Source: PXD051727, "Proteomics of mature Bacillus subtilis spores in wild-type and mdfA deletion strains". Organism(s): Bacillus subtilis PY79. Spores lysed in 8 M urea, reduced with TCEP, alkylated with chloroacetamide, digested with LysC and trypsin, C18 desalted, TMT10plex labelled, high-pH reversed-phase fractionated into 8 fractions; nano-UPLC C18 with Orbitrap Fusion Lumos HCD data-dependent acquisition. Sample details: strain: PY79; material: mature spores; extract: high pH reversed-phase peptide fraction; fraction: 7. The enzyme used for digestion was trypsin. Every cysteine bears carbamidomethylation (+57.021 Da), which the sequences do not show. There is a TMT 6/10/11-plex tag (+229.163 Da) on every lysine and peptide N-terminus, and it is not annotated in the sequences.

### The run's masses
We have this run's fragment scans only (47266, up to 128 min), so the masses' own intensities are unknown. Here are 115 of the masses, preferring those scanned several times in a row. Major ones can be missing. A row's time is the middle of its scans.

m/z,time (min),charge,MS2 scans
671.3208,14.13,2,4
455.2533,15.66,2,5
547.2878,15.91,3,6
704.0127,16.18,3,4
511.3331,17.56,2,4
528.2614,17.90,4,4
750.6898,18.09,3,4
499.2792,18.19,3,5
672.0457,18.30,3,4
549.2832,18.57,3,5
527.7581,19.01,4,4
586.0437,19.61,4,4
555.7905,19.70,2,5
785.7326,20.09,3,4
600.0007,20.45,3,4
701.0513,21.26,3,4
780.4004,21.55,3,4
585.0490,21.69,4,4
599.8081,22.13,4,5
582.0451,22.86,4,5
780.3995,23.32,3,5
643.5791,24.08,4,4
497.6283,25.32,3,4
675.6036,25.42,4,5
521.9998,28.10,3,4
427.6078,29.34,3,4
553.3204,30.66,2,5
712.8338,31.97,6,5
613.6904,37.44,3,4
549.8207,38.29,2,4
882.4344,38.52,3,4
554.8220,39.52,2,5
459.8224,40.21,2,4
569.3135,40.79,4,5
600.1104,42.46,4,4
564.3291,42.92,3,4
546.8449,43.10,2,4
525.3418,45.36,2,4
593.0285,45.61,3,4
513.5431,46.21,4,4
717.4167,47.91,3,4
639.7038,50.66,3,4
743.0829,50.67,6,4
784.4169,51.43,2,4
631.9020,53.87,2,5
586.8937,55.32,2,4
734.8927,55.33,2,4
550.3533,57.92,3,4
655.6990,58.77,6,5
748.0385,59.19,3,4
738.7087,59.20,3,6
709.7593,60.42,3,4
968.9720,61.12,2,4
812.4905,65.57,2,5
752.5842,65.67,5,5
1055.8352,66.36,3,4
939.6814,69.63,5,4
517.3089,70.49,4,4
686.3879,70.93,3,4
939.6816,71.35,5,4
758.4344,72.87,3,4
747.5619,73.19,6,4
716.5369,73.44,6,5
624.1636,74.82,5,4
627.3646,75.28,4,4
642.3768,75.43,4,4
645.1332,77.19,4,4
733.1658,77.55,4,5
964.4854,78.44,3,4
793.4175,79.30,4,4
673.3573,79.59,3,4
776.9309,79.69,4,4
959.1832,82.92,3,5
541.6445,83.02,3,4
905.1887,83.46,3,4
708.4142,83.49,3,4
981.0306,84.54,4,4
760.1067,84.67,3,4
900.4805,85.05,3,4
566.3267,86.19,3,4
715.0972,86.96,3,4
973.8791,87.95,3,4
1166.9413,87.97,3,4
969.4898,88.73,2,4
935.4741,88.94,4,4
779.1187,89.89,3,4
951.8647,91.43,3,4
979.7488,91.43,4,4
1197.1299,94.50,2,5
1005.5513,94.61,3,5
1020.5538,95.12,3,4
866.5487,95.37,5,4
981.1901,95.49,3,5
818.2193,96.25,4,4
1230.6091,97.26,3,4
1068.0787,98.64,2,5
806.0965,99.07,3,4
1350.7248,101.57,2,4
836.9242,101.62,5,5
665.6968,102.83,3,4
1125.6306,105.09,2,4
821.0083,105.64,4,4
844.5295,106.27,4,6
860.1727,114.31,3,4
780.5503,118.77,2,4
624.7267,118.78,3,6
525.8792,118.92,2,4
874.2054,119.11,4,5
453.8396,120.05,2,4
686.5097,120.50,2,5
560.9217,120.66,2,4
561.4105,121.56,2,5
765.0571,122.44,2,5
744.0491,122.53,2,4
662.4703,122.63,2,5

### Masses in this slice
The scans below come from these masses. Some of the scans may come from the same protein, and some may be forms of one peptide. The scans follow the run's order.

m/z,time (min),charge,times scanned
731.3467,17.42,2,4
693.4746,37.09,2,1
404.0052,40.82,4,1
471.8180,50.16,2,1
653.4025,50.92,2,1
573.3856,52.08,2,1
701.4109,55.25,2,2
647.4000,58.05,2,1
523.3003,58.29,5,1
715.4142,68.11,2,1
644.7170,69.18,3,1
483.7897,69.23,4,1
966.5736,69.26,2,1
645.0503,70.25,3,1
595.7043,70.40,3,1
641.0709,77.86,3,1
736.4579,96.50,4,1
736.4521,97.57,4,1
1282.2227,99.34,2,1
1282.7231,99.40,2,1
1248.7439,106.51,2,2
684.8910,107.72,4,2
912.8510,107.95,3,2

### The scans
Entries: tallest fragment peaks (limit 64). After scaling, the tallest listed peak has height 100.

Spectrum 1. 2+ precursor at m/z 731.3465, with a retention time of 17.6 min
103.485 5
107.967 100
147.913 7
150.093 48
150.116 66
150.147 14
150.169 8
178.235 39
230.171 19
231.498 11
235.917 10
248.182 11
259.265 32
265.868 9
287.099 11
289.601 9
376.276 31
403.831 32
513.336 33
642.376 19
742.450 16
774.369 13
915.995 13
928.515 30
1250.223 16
Marked peaks: none made
Plausible peptides: no confident match

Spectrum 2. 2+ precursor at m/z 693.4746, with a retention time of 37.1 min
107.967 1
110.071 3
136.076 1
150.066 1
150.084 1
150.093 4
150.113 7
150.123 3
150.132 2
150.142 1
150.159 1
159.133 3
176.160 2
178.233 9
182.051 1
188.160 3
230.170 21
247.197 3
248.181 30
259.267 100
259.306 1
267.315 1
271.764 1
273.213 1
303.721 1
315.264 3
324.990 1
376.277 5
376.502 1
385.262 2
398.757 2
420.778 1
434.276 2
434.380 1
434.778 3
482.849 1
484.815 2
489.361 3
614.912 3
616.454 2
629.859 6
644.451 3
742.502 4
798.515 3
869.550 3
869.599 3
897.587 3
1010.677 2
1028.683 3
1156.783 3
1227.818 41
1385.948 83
Marked peaks: 376.277 (y1 +K); 489.361 (y2 +L); 742.502 (y5 +GPV); 644.451 (b2 +GK); 798.515 (b4 +GP); 897.587 (b5 +V); 1010.677 (b6 +L); 616.454 (a2); 869.599 (a5); 1385.948 (precursor); 230.170 (whole tag)
Plausible peptides:
#1 GKGPVLK (90%)
Protein: DNA topoisomerase 1 (topA, P39814)

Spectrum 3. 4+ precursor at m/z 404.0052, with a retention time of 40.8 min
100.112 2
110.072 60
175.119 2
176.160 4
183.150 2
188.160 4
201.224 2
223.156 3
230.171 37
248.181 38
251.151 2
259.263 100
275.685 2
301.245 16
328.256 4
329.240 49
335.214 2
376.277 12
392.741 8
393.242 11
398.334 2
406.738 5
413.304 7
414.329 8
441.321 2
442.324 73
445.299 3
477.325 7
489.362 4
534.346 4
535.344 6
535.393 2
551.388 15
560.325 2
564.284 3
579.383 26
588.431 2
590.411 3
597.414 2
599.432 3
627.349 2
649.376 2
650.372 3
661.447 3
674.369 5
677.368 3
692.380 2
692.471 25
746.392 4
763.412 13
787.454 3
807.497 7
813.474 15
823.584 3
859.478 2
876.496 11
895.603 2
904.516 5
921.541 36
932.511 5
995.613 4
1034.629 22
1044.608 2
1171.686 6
Marked peaks: 376.277 (y1 +K); 477.325 (y2 +T); 921.541 (b6); 1034.629 (b7 +I); 904.516 (b6-NH3); 110.072 (immonium H); 230.171 (whole tag)
Plausible peptides:
#1 DLGRHIITTK selected as M+1 (35%)
#2 something else (65%)
Protein: Putative cysteine desulfurase IscS 1 (iscS1, O34599), if the peptide is right

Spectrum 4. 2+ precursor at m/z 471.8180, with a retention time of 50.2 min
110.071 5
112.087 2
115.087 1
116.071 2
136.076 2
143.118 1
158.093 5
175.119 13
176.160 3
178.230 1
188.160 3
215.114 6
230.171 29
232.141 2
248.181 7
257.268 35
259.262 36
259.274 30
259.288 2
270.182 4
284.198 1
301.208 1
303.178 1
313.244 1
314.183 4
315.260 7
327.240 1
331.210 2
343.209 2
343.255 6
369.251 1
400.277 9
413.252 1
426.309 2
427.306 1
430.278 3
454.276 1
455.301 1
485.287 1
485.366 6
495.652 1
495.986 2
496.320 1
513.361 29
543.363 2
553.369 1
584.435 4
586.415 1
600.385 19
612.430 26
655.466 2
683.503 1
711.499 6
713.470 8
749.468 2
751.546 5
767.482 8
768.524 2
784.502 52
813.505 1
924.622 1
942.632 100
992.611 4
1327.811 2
Marked peaks: 175.119 (y1 +R); 232.141 (y2 +G); 331.210 (y3 +V); 430.278 (y4 +V); 543.363 (y5 +I); 600.385 (y6 +G); 343.255 (b1 +I); 400.277 (b2 +G); 513.361 (b3 +I); 612.430 (b4 +V); 711.499 (b5 +V); 768.524 (b6 +G); 158.093 (y1-NH3); 215.114 (y2-NH3); 314.183 (y3-NH3); 413.252 (y4-NH3); 315.260 (a1); 485.366 (a3); 584.435 (a4); 683.503 (a5); 942.632 (precursor); 270.182 (internal GIV); 369.251 (internal GIVV); 112.087 (immonium R-NH3); 230.171 (whole tag)
Plausible peptides:
#1 IGIVVGR (99%)
Protein: 6,7-dimethyl-8-ribityllumazine synthase (ribH, P11998)

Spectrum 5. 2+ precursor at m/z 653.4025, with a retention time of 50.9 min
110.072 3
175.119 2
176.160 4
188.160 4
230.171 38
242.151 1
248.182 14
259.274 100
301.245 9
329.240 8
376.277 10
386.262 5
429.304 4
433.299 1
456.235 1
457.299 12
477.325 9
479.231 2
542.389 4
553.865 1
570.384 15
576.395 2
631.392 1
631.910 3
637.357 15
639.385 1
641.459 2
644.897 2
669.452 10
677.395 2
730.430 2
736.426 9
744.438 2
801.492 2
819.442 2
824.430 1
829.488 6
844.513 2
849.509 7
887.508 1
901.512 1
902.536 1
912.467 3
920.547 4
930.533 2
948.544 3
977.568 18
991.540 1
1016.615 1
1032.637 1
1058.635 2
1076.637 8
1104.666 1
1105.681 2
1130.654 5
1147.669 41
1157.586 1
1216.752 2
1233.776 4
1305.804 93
Marked peaks: 376.277 (y1 +K); 477.325 (y2 +T); 637.357 (y3 +C); 736.426 (y4 +V); 849.509 (y5 +L); 920.547 (y6 +A); 977.568 (y7 +G); 329.240 (b1 +V); 386.262 (b2 +G); 457.299 (b3 +A); 570.384 (b4 +L); 669.452 (b5 +V); 829.488 (b6 +C); 930.533 (b7 +T); 902.536 (y6-H2O); 301.245 (a1); 429.304 (a3); 542.389 (a4); 641.459 (a5); 801.492 (a6); 644.897 (precursor-NH3^2+); 1305.804 (precursor); 242.151 (internal GAL); 230.171 (whole tag)
Plausible peptides:
#1 VGALVCTK (99%)
Protein: Carbohydrate kinase family protein (ydjE, A0AC61YXB9)

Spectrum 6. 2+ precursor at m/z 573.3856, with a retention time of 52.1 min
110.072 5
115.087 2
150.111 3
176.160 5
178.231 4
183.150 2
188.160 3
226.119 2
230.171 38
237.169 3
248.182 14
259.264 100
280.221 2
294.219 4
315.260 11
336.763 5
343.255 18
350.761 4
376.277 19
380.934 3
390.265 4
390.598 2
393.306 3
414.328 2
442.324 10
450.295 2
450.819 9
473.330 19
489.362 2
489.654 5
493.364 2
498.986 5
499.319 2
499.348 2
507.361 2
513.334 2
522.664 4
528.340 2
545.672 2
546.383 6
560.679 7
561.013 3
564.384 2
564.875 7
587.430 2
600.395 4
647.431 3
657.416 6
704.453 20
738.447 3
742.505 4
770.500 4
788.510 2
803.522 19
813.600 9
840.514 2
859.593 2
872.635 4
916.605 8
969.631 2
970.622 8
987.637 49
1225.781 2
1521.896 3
Marked peaks: 376.277 (y1 +K); 489.362 (y2 +L); 546.383 (y3 +G); 647.431 (y4 +T); 704.453 (y5 +G); 803.522 (y6 +V); 343.255 (b1 +L); 442.324 (b2 +V); 499.348 (b3 +G); 600.395 (b4 +T); 657.416 (b5 +G); 770.500 (b6 +L); 315.260 (a1); 414.328 (a2); 742.505 (a6); 564.384 (precursor-H2O^2+); 564.875 (precursor-NH3^2+); 230.171 (whole tag)
Plausible peptides:
#1 LVGTGLK (99%)
Protein: 6,7-dimethyl-8-ribityllumazine synthase (ribH, P11998)

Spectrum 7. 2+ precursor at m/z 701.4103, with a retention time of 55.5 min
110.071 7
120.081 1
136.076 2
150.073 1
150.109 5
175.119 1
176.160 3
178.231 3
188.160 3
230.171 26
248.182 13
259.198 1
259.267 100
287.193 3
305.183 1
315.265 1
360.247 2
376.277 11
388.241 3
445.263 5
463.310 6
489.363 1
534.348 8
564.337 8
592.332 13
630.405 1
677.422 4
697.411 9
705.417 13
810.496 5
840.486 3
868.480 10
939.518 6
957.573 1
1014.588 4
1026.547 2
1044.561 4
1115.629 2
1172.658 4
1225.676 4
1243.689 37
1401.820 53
Marked peaks: 376.277 (y1 +K); 463.310 (y2 +S); 534.348 (y3 +A); 697.411 (y4 +Y); 810.496 (y5 +L); 957.573 (y6 +F); 1014.588 (y7 +G); 1115.629 (y8 +T); 287.193 (b1 +G); 388.241 (b2 +T); 445.263 (b3 +G); 592.332 (b4 +F); 705.417 (b5 +L); 868.480 (b6 +Y); 939.518 (b7 +A); 1026.547 (b8 +S); 259.198 (a1); 360.247 (a2); 564.337 (a4); 677.422 (a5); 840.486 (a6); 1401.820 (precursor); 120.081 (immonium F); 136.076 (immonium Y); 230.171 (whole tag)
Plausible peptides:
#1 GTGFLYASK (99%)
Protein: Putative cysteine desulfurase IscS 1 (iscS1, O34599)

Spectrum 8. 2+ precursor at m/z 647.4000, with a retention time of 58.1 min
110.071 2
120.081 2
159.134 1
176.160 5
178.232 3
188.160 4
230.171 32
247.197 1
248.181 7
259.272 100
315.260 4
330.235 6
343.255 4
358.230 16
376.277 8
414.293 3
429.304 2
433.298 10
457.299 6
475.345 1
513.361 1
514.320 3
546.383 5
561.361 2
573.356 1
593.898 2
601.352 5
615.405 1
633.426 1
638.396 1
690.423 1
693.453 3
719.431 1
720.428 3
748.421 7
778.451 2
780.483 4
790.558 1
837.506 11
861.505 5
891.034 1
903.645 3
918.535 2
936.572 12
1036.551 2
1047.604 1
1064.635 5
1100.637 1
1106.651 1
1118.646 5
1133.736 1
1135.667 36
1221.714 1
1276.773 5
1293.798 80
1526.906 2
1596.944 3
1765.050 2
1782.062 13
Marked peaks: 376.277 (y1 +K); 433.298 (y2 +G); 546.383 (y3 +L); 693.453 (y4 +F); 780.483 (y5 +S); 837.506 (y6 +G); 936.572 (y7 +V); 358.230 (b1 +Q); 457.299 (b2 +V); 514.320 (b3 +G); 601.352 (b4 +S); 748.421 (b5 +F); 861.505 (b6 +L); 918.535 (b7 +G); 330.235 (a1); 429.304 (a2); 573.356 (a4); 720.428 (a5); 638.396 (precursor-H2O^2+); 1293.798 (precursor); 120.081 (immonium F); 230.171 (whole tag)
Plausible peptides:
#1 QVGSFLGK (99%)
Protein: Probable metallo-hydrolase YhfI (yhfI, O07607)

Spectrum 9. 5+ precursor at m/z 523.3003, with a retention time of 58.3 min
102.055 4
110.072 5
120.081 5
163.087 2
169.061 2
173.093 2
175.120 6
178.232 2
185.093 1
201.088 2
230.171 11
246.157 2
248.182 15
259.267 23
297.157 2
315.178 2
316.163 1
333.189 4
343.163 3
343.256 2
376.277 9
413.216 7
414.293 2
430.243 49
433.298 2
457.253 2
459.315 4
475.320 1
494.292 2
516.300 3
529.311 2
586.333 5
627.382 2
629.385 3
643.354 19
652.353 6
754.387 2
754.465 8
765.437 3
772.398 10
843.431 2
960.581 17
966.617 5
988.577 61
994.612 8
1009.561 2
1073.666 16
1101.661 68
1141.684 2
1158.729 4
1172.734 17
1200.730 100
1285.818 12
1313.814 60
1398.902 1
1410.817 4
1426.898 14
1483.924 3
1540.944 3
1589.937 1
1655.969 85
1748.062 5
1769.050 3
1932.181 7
Marked peaks: 175.120 (y1 +R); 246.157 (y2 +A); 333.189 (y3 +S); 430.243 (y4 +P); 529.311 (y5 +V); 586.333 (y6 +G); 643.354 (y7 +G); 772.398 (y8 +E); 843.431 (y9 +A); 315.178 (y3-H2O); 316.163 (y3-NH3); 413.216 (y4-NH3); 754.387 (y8-H2O); 102.055 (immonium E); 110.072 (immonium H); 230.171 (whole tag)
Plausible peptides:
#1 ARSHAPHLVIIGGDLAEGGVPSAR selected as M+3 (90%)
Protein: Uncharacterized protein YpbG (ypbG, P50733)

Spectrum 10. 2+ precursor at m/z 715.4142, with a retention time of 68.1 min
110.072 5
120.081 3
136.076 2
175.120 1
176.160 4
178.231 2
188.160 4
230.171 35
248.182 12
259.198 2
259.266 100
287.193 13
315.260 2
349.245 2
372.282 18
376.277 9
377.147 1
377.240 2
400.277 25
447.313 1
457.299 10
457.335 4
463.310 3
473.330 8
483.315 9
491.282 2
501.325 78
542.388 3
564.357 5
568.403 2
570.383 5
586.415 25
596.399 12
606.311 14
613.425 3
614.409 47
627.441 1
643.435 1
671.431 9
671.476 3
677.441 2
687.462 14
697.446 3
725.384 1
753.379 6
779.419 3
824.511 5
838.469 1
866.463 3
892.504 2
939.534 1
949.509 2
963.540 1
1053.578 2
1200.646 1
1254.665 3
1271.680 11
Marked peaks: 376.277 (y1 +K); 463.310 (y2 +S); 564.357 (y3 +T); 677.441 (y4 +I); 824.511 (y5 +F); 939.534 (y6 +D); 1053.578 (y7 +N); 377.240 (b1 +F); 491.282 (b2 +N); 606.311 (b3 +D); 753.379 (b4 +F); 866.463 (b5 +I); 949.509 (b6-H2O); 349.245 (a1); 725.384 (a4); 838.469 (a5); 120.081 (immonium F); 230.171 (whole tag)
Plausible peptides:
#1 FNDFITSK (90%)
Protein: 6,7-dimethyl-8-ribityllumazine synthase (ribH, P11998)

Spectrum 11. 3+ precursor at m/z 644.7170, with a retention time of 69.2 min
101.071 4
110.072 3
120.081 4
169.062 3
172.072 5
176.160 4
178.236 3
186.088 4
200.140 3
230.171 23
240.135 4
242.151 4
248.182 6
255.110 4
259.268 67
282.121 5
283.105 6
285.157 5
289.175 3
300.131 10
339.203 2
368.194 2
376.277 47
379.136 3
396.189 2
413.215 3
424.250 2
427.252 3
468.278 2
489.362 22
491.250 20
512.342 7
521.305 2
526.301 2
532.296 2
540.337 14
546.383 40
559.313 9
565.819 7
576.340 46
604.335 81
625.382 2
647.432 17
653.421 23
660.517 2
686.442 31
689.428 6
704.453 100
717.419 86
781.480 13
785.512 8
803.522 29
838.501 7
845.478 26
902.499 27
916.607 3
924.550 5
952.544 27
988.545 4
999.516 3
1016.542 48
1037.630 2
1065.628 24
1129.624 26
Against scan 6, this peptide measures about 786.37 Da heavier. Recurring here: that scan's y1, y2, y3, y4, y5 and y6. Shifted by that mass: scan 6's b1 to 1129.624 (b8 here).
Marked peaks: 376.277 (y1 +K); 489.362 (y2 +L); 546.383 (y3 +G); 647.432 (y4 +T); 704.453 (y5 +G); 803.522 (y6 +V); 916.607 (y7 +L); 491.250 (b2 +M[Oxidation]N); 604.335 (b3 +I); 717.419 (b4 +I); 845.478 (b5 +Q); 902.499 (b6 +G); 1016.542 (b7 +N); 1129.624 (b8 +L); 686.442 (y5-H2O); 785.512 (y6-H2O); 427.252 (b2-CH4SO); 540.337 (b3-CH4SO); 653.421 (b4-CH4SO); 781.480 (b5-CH4SO); 838.501 (b6-CH4SO); 952.544 (b7-CH4SO); 999.516 (b7-NH3); 1065.628 (b8-CH4SO); 576.340 (a3); 689.428 (a4); 988.545 (a7); 172.072 (internal GN); 186.088 (internal QG); 242.151 (internal IQ); 285.157 (internal GNL); 300.131 (internal QGN); 413.215 (internal IQGN); 101.071 (immonium Q); 230.171 (whole tag)
Plausible peptides:
#1 M[Oxidation]NIIQGNLVGTGLK (99%)
Protein: 6,7-dimethyl-8-ribityllumazine synthase (ribH, P11998)

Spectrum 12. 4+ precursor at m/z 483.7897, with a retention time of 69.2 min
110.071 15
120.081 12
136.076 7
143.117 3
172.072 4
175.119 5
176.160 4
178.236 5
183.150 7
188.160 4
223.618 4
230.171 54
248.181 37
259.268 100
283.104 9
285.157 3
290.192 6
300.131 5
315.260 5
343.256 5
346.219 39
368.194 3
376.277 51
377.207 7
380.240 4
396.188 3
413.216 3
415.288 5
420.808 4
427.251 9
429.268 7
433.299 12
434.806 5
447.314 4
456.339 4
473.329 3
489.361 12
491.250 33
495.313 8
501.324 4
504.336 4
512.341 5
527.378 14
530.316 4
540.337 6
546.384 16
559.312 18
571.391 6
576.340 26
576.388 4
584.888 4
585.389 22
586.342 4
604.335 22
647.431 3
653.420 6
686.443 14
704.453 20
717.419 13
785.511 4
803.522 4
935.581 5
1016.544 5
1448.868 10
Same neutral mass as scan 11, in a different charge state and at about the same time. Recurring here: that scan's b4, b7, y1, y2, y3, y4, y5 and y6.
Marked peaks: 376.277 (y1 +K); 489.361 (y2 +L); 546.384 (y3 +G); 647.431 (y4 +T); 704.453 (y5 +G); 803.522 (y6 +V); 377.207 (b1 +M[Oxidation]); 491.250 (b2 +N); 604.335 (b3 +I); 717.419 (b4 +I); 1016.544 (b7 +QGN); 686.443 (y5-H2O); 785.511 (y6-H2O); 427.251 (b2-CH4SO); 540.337 (b3-CH4SO); 653.420 (b4-CH4SO); 576.340 (a3); 285.157 (internal GNL); 300.131 (internal QGN); 413.216 (internal IQGN); 230.171 (whole tag)
Plausible peptides:
#1 M[Oxidation]NIIQGNLVGTGLK (99%)
Protein: 6,7-dimethyl-8-ribityllumazine synthase (ribH, P11998)

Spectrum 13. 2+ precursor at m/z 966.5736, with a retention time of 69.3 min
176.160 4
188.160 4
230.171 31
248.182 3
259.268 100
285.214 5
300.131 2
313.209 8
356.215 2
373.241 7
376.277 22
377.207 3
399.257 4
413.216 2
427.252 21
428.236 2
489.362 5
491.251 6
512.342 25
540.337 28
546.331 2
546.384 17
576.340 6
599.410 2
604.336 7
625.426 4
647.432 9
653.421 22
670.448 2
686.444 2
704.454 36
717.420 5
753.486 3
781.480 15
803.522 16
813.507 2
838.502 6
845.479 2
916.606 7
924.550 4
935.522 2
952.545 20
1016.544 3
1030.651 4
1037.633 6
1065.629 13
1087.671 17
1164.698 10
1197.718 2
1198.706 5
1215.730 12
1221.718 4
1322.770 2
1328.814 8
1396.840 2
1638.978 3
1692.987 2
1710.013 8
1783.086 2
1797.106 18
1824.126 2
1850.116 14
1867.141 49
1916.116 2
Same neutral mass as scan 12, in a different charge state and at about the same time. Recurring here: that scan's b4, b7, y1, y2, y3, y4, y5 and y6.
Marked peaks: 376.277 (y1 +K); 489.362 (y2 +L); 546.384 (y3 +G); 647.432 (y4 +T); 704.454 (y5 +G); 803.522 (y6 +V); 916.606 (y7 +L); 1030.651 (y8 +N); 1087.671 (y9 +G); 1215.730 (y10 +Q); 1328.814 (y11 +I); 377.207 (b1 +M[Oxidation]); 491.251 (b2 +N); 604.336 (b3 +I); 717.420 (b4 +I); 845.479 (b5 +Q); 1016.544 (b7 +GN); 686.444 (y5-H2O); 1197.718 (y10-H2O); 1198.706 (y10-NH3); 427.252 (b2-CH4SO); 540.337 (b3-CH4SO); 653.421 (b4-CH4SO); 781.480 (b5-CH4SO); 838.502 (b6-CH4SO); 952.545 (b7-CH4SO); 1065.629 (b8-CH4SO); 1164.698 (b9-CH4SO); 1221.718 (b10-CH4SO); 1322.770 (b11-CH4SO); 576.340 (a3); 300.131 (internal QGN); 413.216 (internal IQGN); 230.171 (whole tag)
Plausible peptides:
#1 M[Oxidation]NIIQGNLVGTGLK (99%)
Protein: 6,7-dimethyl-8-ribityllumazine synthase (ribH, P11998)

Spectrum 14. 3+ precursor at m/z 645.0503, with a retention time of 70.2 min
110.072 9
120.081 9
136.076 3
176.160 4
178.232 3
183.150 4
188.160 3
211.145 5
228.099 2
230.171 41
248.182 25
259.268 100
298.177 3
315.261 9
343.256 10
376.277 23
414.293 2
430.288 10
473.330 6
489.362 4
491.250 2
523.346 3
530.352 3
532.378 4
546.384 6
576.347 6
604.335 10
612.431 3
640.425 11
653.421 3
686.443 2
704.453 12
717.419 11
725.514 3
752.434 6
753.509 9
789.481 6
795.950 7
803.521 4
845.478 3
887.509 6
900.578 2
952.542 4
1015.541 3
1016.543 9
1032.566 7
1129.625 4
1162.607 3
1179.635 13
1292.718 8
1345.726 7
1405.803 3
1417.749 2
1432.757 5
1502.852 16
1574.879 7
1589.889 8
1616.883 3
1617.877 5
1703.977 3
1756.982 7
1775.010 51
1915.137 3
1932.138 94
Marked peaks: 376.277 (y1 +K); 532.378 (y2 +R); 789.481 (y4 +QE); 1032.566 (y7 +GGE); 1179.635 (y8 +F); 1292.718 (y9 +L); 1405.803 (y10 +L); 1502.852 (y11 +P); 1589.889 (y12 +S); 343.256 (b1 +L); 430.288 (b2 +S); 640.425 (b4 +PL); 753.509 (b5 +L); 900.578 (b6 +F); 1015.541 (y7-NH3); 1162.607 (y8-NH3); 315.261 (a1); 612.431 (a4); 725.514 (a5); 1932.138 (precursor); 298.177 (internal SPL); 120.081 (immonium F); 230.171 (whole tag); 1016.543 (y7-NH3 M+1)
Plausible peptides:
#1 LSPLLFGGEQERK selected as M+1 (99%)
Protein: Putative cysteine desulfurase IscS 1 (iscS1, O34599)

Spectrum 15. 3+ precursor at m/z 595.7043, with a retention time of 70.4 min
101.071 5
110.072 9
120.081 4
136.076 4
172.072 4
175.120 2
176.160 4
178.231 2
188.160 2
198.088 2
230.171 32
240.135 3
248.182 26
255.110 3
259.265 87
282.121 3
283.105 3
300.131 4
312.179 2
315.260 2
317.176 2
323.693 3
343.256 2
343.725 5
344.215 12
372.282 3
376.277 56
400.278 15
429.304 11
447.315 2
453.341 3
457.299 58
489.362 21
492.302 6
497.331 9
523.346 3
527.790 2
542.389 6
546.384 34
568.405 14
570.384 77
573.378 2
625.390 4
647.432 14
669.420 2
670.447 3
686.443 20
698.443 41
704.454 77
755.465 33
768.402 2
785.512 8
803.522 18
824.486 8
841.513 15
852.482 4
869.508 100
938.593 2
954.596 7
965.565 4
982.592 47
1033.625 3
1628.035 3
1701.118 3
Compared with scan 6, this peptide measures about 639.33 Da heavier. Shared peaks include scan 6's y1, y2, y3, y4, y5 and y6. Moved by the same mass: that scan's b1 to 982.592 (b7 here).
Marked peaks: 376.277 (y1 +K); 489.362 (y2 +L); 546.384 (y3 +G); 647.432 (y4 +T); 704.454 (y5 +G); 803.522 (y6 +V); 344.215 (b1 +N); 457.299 (b2 +I); 570.384 (b3 +I); 698.443 (b4 +Q); 755.465 (b5 +G); 869.508 (b6 +N); 982.592 (b7 +L); 686.443 (y5-H2O); 343.725 (y5-H2O^2+); 785.512 (y6-H2O); 852.482 (b6-NH3); 965.565 (b7-NH3); 429.304 (a2); 542.389 (a3); 670.447 (a4); 841.513 (a6); 954.596 (a7); 172.072 (internal GN); 300.131 (internal QGN); 101.071 (immonium Q); 230.171 (whole tag)
Plausible peptides:
#1 NIIQGNLVGTGLK (99%)
Protein: 6,7-dimethyl-8-ribityllumazine synthase (ribH, P11998)

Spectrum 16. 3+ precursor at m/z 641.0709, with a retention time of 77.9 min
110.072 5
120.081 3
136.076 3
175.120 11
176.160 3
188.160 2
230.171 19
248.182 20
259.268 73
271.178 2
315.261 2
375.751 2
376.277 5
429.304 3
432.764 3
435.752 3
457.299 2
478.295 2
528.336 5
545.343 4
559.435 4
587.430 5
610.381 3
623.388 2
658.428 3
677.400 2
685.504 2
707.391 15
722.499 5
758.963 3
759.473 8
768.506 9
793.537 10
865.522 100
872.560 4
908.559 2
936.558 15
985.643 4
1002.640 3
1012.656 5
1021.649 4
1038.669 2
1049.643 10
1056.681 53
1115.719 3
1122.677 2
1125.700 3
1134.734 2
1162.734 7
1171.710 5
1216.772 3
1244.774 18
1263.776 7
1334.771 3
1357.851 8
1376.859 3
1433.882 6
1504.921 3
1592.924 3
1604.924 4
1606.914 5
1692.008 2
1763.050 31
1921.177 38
Marked peaks: 175.120 (y1 +R); 545.343 (y5); 658.428 (y6 +L); 759.473 (y7 +T); 872.560 (y8 +I); 985.643 (y9 +I); 1056.681 (y10 +A); 1171.710 (y11 +D); 1334.771 (y12 +Y); 587.430 (b1 +K); 375.751 (b2^2+ +Y); 865.522 (b3 +D); 936.558 (b4 +A); 1049.643 (b5 +I); 1162.734 (b6 +I); 1263.776 (b7 +T); 1376.859 (b8 +L); 1433.882 (b9 +G); 271.178 (y2-NH3); 1038.669 (y10-H2O); 623.388 (b7-H2O^2+); 758.963 (b10-H2O^2+); 559.435 (a1); 722.499 (a2); 908.559 (a4); 1021.649 (a5); 1134.734 (a6); 136.076 (immonium Y); 230.171 (whole tag)
Plausible peptides:
#1 KYDAIITLGTVIR (90%)
Protein: 6,7-dimethyl-8-ribityllumazine synthase (ribH, P11998)

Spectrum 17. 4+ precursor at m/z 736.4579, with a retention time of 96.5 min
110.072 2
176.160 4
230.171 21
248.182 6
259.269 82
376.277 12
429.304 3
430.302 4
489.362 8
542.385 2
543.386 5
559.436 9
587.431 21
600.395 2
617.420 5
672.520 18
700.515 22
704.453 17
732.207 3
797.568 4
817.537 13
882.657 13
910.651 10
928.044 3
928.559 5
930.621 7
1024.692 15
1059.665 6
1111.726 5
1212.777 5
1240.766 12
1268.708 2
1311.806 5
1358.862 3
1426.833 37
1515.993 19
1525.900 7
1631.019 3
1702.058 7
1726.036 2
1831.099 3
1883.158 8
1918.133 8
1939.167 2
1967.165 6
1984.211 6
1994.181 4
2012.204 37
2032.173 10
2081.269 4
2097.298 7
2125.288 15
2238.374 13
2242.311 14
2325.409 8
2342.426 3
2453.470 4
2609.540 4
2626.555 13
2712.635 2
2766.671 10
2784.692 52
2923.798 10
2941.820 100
Marked peaks: 376.277 (y1 +K); 489.362 (y2 +L); 617.420 (y3 +Q); 704.453 (y4 +S); 817.537 (y5 +L); 930.621 (y6 +I); 1059.665 (y7 +E); 1515.993 (y9 +VK); 1631.019 (y10 +D); 1702.058 (y11 +A); 1831.099 (y12 +E); 1918.133 (y13 +S); 2032.173 (y14 +N); 2242.311 (y16 +PL); 587.431 (b1 +K); 700.515 (b2 +L); 797.568 (b3 +P); 910.651 (b4 +L); 1024.692 (b5 +N); 1111.726 (b6 +S); 1240.766 (b7 +E); 1311.806 (b8 +A); 1426.833 (b9 +D); 1525.900 (b10 +V); 1883.158 (b11 +K); 2012.204 (b12 +E); 2125.288 (b13 +I); 2238.374 (b14 +L); 2325.409 (b15 +S); 2453.470 (b16 +Q); 600.395 (y3-NH3); 1994.181 (b12-H2O); 559.436 (a1); 672.520 (a2); 882.657 (a4); 1212.777 (a7); 1984.211 (a12); 2097.298 (a13); 2941.820 (precursor); 230.171 (whole tag)
Plausible peptides:
#1 KLPLNSEADVKEILSQLK selected as M+1 (99%)
Protein: DNA topoisomerase 1 (topA, P39814)

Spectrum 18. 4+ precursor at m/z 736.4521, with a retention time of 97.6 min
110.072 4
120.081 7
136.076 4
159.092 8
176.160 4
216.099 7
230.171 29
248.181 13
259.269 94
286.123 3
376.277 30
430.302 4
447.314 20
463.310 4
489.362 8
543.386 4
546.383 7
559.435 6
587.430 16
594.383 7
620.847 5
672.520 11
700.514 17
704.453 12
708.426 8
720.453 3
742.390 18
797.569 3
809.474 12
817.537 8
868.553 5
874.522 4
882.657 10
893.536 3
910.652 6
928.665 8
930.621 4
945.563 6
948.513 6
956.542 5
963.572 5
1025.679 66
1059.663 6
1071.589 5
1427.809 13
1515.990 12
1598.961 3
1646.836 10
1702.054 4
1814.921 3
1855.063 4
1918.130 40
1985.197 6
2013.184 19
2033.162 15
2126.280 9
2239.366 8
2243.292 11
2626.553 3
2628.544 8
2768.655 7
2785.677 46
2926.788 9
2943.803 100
Marked peaks: 376.277 (y1 +K); 489.362 (y2 +L); 704.453 (y4 +SQ); 817.537 (y5 +L); 930.621 (y6 +I); 1059.663 (y7 +E); 1515.990 (y9 +VK); 1702.054 (y11 +AD); 1918.130 (y13 +SE); 2033.162 (y14 +N[Deamidated]); 2243.292 (y16 +PL); 587.430 (b1 +K); 700.514 (b2 +L); 797.569 (b3 +P); 910.652 (b4 +L); 1025.679 (b5 +N[Deamidated]); 1427.809 (b9); 2013.184 (b12 +VKE); 2126.280 (b13 +I); 2239.366 (b14 +L); 447.314 (b4-NH3^2+); 559.435 (a1); 672.520 (a2); 882.657 (a4); 1985.197 (a12); 216.099 (internal SQ); 230.171 (whole tag)
Plausible peptides:
#1 KLPLN[Deamidated]SEADVKEILSQLK (99%)
Protein: DNA topoisomerase 1 (topA, P39814)

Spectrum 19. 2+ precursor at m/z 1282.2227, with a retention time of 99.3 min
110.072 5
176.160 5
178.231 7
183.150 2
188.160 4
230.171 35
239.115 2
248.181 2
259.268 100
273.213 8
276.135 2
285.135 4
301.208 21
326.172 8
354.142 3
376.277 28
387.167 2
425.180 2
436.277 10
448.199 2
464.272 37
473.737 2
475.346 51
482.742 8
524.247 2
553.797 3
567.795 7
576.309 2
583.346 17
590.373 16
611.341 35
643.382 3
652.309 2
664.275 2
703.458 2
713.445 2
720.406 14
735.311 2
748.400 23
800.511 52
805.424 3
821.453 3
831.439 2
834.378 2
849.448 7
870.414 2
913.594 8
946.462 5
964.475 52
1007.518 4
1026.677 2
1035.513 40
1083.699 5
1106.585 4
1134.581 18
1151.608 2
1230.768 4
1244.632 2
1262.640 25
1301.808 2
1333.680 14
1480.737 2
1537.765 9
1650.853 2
Marked peaks: 376.277 (y1 +K); 475.346 (y2 +V); 590.373 (y3 +D); 703.458 (y4 +I); 800.511 (y5 +P); 913.594 (y6 +L); 1026.677 (y7 +L); 1083.699 (y8 +G); 1230.768 (y9 +F); 1301.808 (y10 +A); 301.208 (b1 +A); 464.272 (b2 +Y); 611.341 (b3 +F); 748.400 (b4 +H); 849.448 (b5 +T); 964.475 (b6 +D); 1035.513 (b7 +A); 1134.581 (b8 +V); 1262.640 (b9 +Q); 1333.680 (b10 +A); 1480.737 (b11 +F); 1537.765 (b12 +G); 1650.853 (b13 +L); 831.439 (b5-H2O); 946.462 (b6-H2O); 1244.632 (b9-H2O); 273.213 (a1); 436.277 (a2); 583.346 (a3); 720.406 (a4); 821.453 (a5); 1007.518 (a7); 1106.585 (a8); 239.115 (internal HT); 276.135 (internal AFG); 285.135 (internal FH); 326.172 (internal PID); 354.142 (internal HTD); 425.180 (internal HTDA); 448.199 (internal YFH); 110.072 (immonium H); 230.171 (whole tag)
Plausible peptides:
#1 AYFHTDAVQAFGLLPIDVK (99%)
Protein: Putative cysteine desulfurase IscS 1 (iscS1, O34599)

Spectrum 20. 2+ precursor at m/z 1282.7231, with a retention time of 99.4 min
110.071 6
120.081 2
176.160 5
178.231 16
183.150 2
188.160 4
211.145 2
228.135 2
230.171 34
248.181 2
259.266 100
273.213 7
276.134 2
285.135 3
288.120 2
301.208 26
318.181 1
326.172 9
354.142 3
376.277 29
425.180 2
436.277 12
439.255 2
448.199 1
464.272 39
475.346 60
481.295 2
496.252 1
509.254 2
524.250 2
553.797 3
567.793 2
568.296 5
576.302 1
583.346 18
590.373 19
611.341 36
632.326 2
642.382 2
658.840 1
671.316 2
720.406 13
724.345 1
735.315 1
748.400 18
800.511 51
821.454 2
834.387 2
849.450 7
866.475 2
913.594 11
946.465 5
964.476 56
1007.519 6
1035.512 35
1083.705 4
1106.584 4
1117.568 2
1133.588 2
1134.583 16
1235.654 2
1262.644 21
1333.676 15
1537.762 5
Marked peaks: 376.277 (y1 +K); 475.346 (y2 +V); 590.373 (y3 +D); 800.511 (y5 +PI); 913.594 (y6 +L); 1083.705 (y8 +GL); 301.208 (b1 +A); 464.272 (b2 +Y); 611.341 (b3 +F); 748.400 (b4 +H); 849.450 (b5 +T); 964.476 (b6 +D); 1035.512 (b7 +A); 1134.583 (b8 +V); 1262.644 (b9 +Q); 1333.676 (b10 +A); 1537.762 (b12 +FG); 946.465 (b6-H2O); 273.213 (a1); 436.277 (a2); 583.346 (a3); 720.406 (a4); 821.454 (a5); 1007.519 (a7); 1106.584 (a8); 183.150 (internal LP-CO); 211.145 (internal LP); 228.135 (internal VQ); 276.134 (internal AFG); 285.135 (internal FH); 288.120 (internal TDA); 318.181 (internal FGL); 326.172 (internal PID); 354.142 (internal HTD); 425.180 (internal HTDA); 439.255 (internal LPID); 448.199 (internal YFH); 110.071 (immonium H); 120.081 (immonium F); 230.171 (whole tag)
Plausible peptides:
#1 AYFHTDAVQAFGLLPIDVK selected as M+1 (99%)
Protein: Putative cysteine desulfurase IscS 1 (iscS1, O34599)

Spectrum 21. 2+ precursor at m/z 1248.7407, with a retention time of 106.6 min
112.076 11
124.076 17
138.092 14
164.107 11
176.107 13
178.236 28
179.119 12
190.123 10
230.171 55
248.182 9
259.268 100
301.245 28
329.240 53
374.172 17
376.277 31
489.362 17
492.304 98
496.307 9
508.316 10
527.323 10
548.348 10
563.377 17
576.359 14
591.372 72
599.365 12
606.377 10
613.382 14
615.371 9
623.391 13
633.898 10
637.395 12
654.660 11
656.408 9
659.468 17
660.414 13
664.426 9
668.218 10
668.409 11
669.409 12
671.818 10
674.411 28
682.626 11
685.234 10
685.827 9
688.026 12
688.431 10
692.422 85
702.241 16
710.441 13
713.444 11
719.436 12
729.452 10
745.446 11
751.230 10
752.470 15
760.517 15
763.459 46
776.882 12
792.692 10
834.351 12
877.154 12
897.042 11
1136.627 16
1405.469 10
Marked peaks: 376.277 (y1 +K); 489.362 (y2 +I); 659.468 (y4 +GL); 760.517 (y5 +T); 329.240 (b1 +V); 492.304 (b2 +Y); 591.372 (b3 +V); 692.422 (b4 +T); 763.459 (b5 +A); 1136.627 (b8 +PFE); 674.411 (b4-H2O); 745.446 (b5-H2O); 301.245 (a1); 563.377 (a3); 664.426 (a4); 374.172 (internal PFE); 230.171 (whole tag)
Plausible peptides:
#1 VYVTAPFEVSGTAALTGLIK selected as M+1 (90%)
Protein: Uncharacterized protein YpuA (ypuA, P31847)

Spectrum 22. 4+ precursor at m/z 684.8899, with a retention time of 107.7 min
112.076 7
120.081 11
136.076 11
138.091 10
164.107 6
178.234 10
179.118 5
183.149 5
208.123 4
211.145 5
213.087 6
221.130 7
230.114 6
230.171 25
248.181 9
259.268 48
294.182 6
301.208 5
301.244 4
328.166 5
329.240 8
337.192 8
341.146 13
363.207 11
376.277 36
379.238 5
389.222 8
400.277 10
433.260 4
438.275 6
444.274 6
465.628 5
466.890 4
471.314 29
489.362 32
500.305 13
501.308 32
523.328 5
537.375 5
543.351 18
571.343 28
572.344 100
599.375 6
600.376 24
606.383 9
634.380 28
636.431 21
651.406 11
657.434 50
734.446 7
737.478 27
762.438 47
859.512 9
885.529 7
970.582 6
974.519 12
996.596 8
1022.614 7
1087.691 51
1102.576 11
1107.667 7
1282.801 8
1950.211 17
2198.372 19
Marked peaks: 376.277 (y1 +K); 489.362 (y2 +L); 636.431 (y3 +F); 737.478 (y4 +T); 400.277 (b2 +GI); 471.314 (b3 +A); 634.380 (b4 +Y); 762.438 (b5 +Q); 974.519 (b7 +PD); 1102.576 (b8 +Q); 606.383 (a4); 734.446 (a5); 230.114 (internal TAG); 341.146 (internal QPD); 120.081 (immonium F); 136.076 (immonium Y); 230.171 (whole tag)
Plausible peptides:
#1 GIAYQPDQPLTAGPFTITFLK (99%)
Protein: Probable metallo-hydrolase YhfI (yhfI, O07607)

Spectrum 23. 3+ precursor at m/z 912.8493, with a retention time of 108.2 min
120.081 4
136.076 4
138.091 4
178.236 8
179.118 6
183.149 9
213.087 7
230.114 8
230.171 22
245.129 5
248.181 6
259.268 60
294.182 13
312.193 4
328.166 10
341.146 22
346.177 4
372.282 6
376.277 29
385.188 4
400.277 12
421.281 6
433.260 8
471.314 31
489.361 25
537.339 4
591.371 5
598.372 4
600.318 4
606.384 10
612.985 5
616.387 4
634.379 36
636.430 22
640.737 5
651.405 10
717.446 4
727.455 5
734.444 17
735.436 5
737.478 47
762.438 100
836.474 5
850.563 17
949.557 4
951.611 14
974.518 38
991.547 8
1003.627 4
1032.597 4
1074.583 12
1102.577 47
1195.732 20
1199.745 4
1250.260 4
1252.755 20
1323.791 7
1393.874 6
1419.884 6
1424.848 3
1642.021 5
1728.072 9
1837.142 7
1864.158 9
Same neutral mass as scan 22, at another charge. Recurring here: that scan's b4, b5, b7, b8, y1, y2, y3 and y4.
Marked peaks: 376.277 (y1 +K); 489.361 (y2 +L); 636.430 (y3 +F); 737.478 (y4 +T); 850.563 (y5 +I); 951.611 (y6 +T); 1195.732 (y8 +PF); 598.372 (y8^2+); 1252.755 (y9 +G); 1323.791 (y10 +A); 1424.848 (y11 +T); 400.277 (b2 +GI); 471.314 (b3 +A); 634.379 (b4 +Y); 762.438 (b5 +Q); 974.518 (b7 +PD); 1102.577 (b8 +Q); 372.282 (a2); 606.384 (a4); 734.444 (a5); 1074.583 (a8); 213.087 (internal PD); 230.114 (internal TAG); 245.129 (internal PF); 294.182 (internal PLT-H2O); 312.193 (internal PLT); 328.166 (internal PFT-H2O); 341.146 (internal QPD); 346.177 (internal PFT); 120.081 (immonium F); 136.076 (immonium Y); 230.171 (whole tag)
Plausible peptides:
#1 GIAYQPDQPLTAGPFTITFLK (99%)
Protein: Probable metallo-hydrolase YhfI (yhfI, O07607)

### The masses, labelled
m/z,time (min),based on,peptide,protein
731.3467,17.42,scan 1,unknown,-
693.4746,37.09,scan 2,GKGPVLK,topA
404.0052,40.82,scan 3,DLGRHIITTK selected as M+1 (only a guess),"iscS1, if the peptide is right"
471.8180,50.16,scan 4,IGIVVGR,ribH
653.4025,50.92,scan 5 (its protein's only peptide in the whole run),VGALVCTK,ydjE (rests on one peptide)
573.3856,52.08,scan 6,LVGTGLK,ribH
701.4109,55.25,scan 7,GTGFLYASK,iscS1
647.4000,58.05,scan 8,QVGSFLGK,yhfI
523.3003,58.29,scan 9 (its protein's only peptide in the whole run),ARSHAPHLVIIGGDLAEGGVPSAR selected as M+3,ypbG (rests on one peptide)
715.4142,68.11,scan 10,FNDFITSK,ribH
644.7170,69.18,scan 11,M[Oxidation]NIIQGNLVGTGLK,ribH
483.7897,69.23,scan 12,M[Oxidation]NIIQGNLVGTGLK,ribH
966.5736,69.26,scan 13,M[Oxidation]NIIQGNLVGTGLK,ribH
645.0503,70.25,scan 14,LSPLLFGGEQERK selected as M+1,iscS1
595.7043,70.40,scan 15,NIIQGNLVGTGLK,ribH
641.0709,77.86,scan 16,KYDAIITLGTVIR,ribH
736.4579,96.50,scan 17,KLPLNSEADVKEILSQLK selected as M+1,topA
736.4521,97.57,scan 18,KLPLN[Deamidated]SEADVKEILSQLK,topA
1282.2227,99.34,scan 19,AYFHTDAVQAFGLLPIDVK,iscS1
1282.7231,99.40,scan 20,AYFHTDAVQAFGLLPIDVK selected as M+1,iscS1
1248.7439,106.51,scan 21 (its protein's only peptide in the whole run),VYVTAPFEVSGTAALTGLIK selected as M+1,ypuA (rests on one peptide)
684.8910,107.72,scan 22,GIAYQPDQPLTAGPFTITFLK,yhfI
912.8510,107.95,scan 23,GIAYQPDQPLTAGPFTITFLK,yhfI

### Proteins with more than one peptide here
- Scans 2, 17 and 18: 2 peptides of DNA topoisomerase 1 (topA, P39814). These scans cover residues 59-65 and 215-232 of its 691 residues.
- Scans 4, 6, 10, 11, 12, 13, 15 and 16: 6 peptides of 6,7-dimethyl-8-ribityllumazine synthase (ribH, P11998). These scans cover residues 1-29 and 71-83 of its 154 residues.
- Scans 7, 14, 19 and 20: 3 peptides of Putative cysteine desulfurase IscS 1 (iscS1, O34599). These scans cover residues 171-189, 208-216 and 220-232 of its 379 residues. Scan 3 may belong here too.
- Scans 8, 22 and 23: 2 peptides of Probable metallo-hydrolase YhfI (yhfI, O07607). These scans cover residues 76-83 and 111-131 of its 244 residues.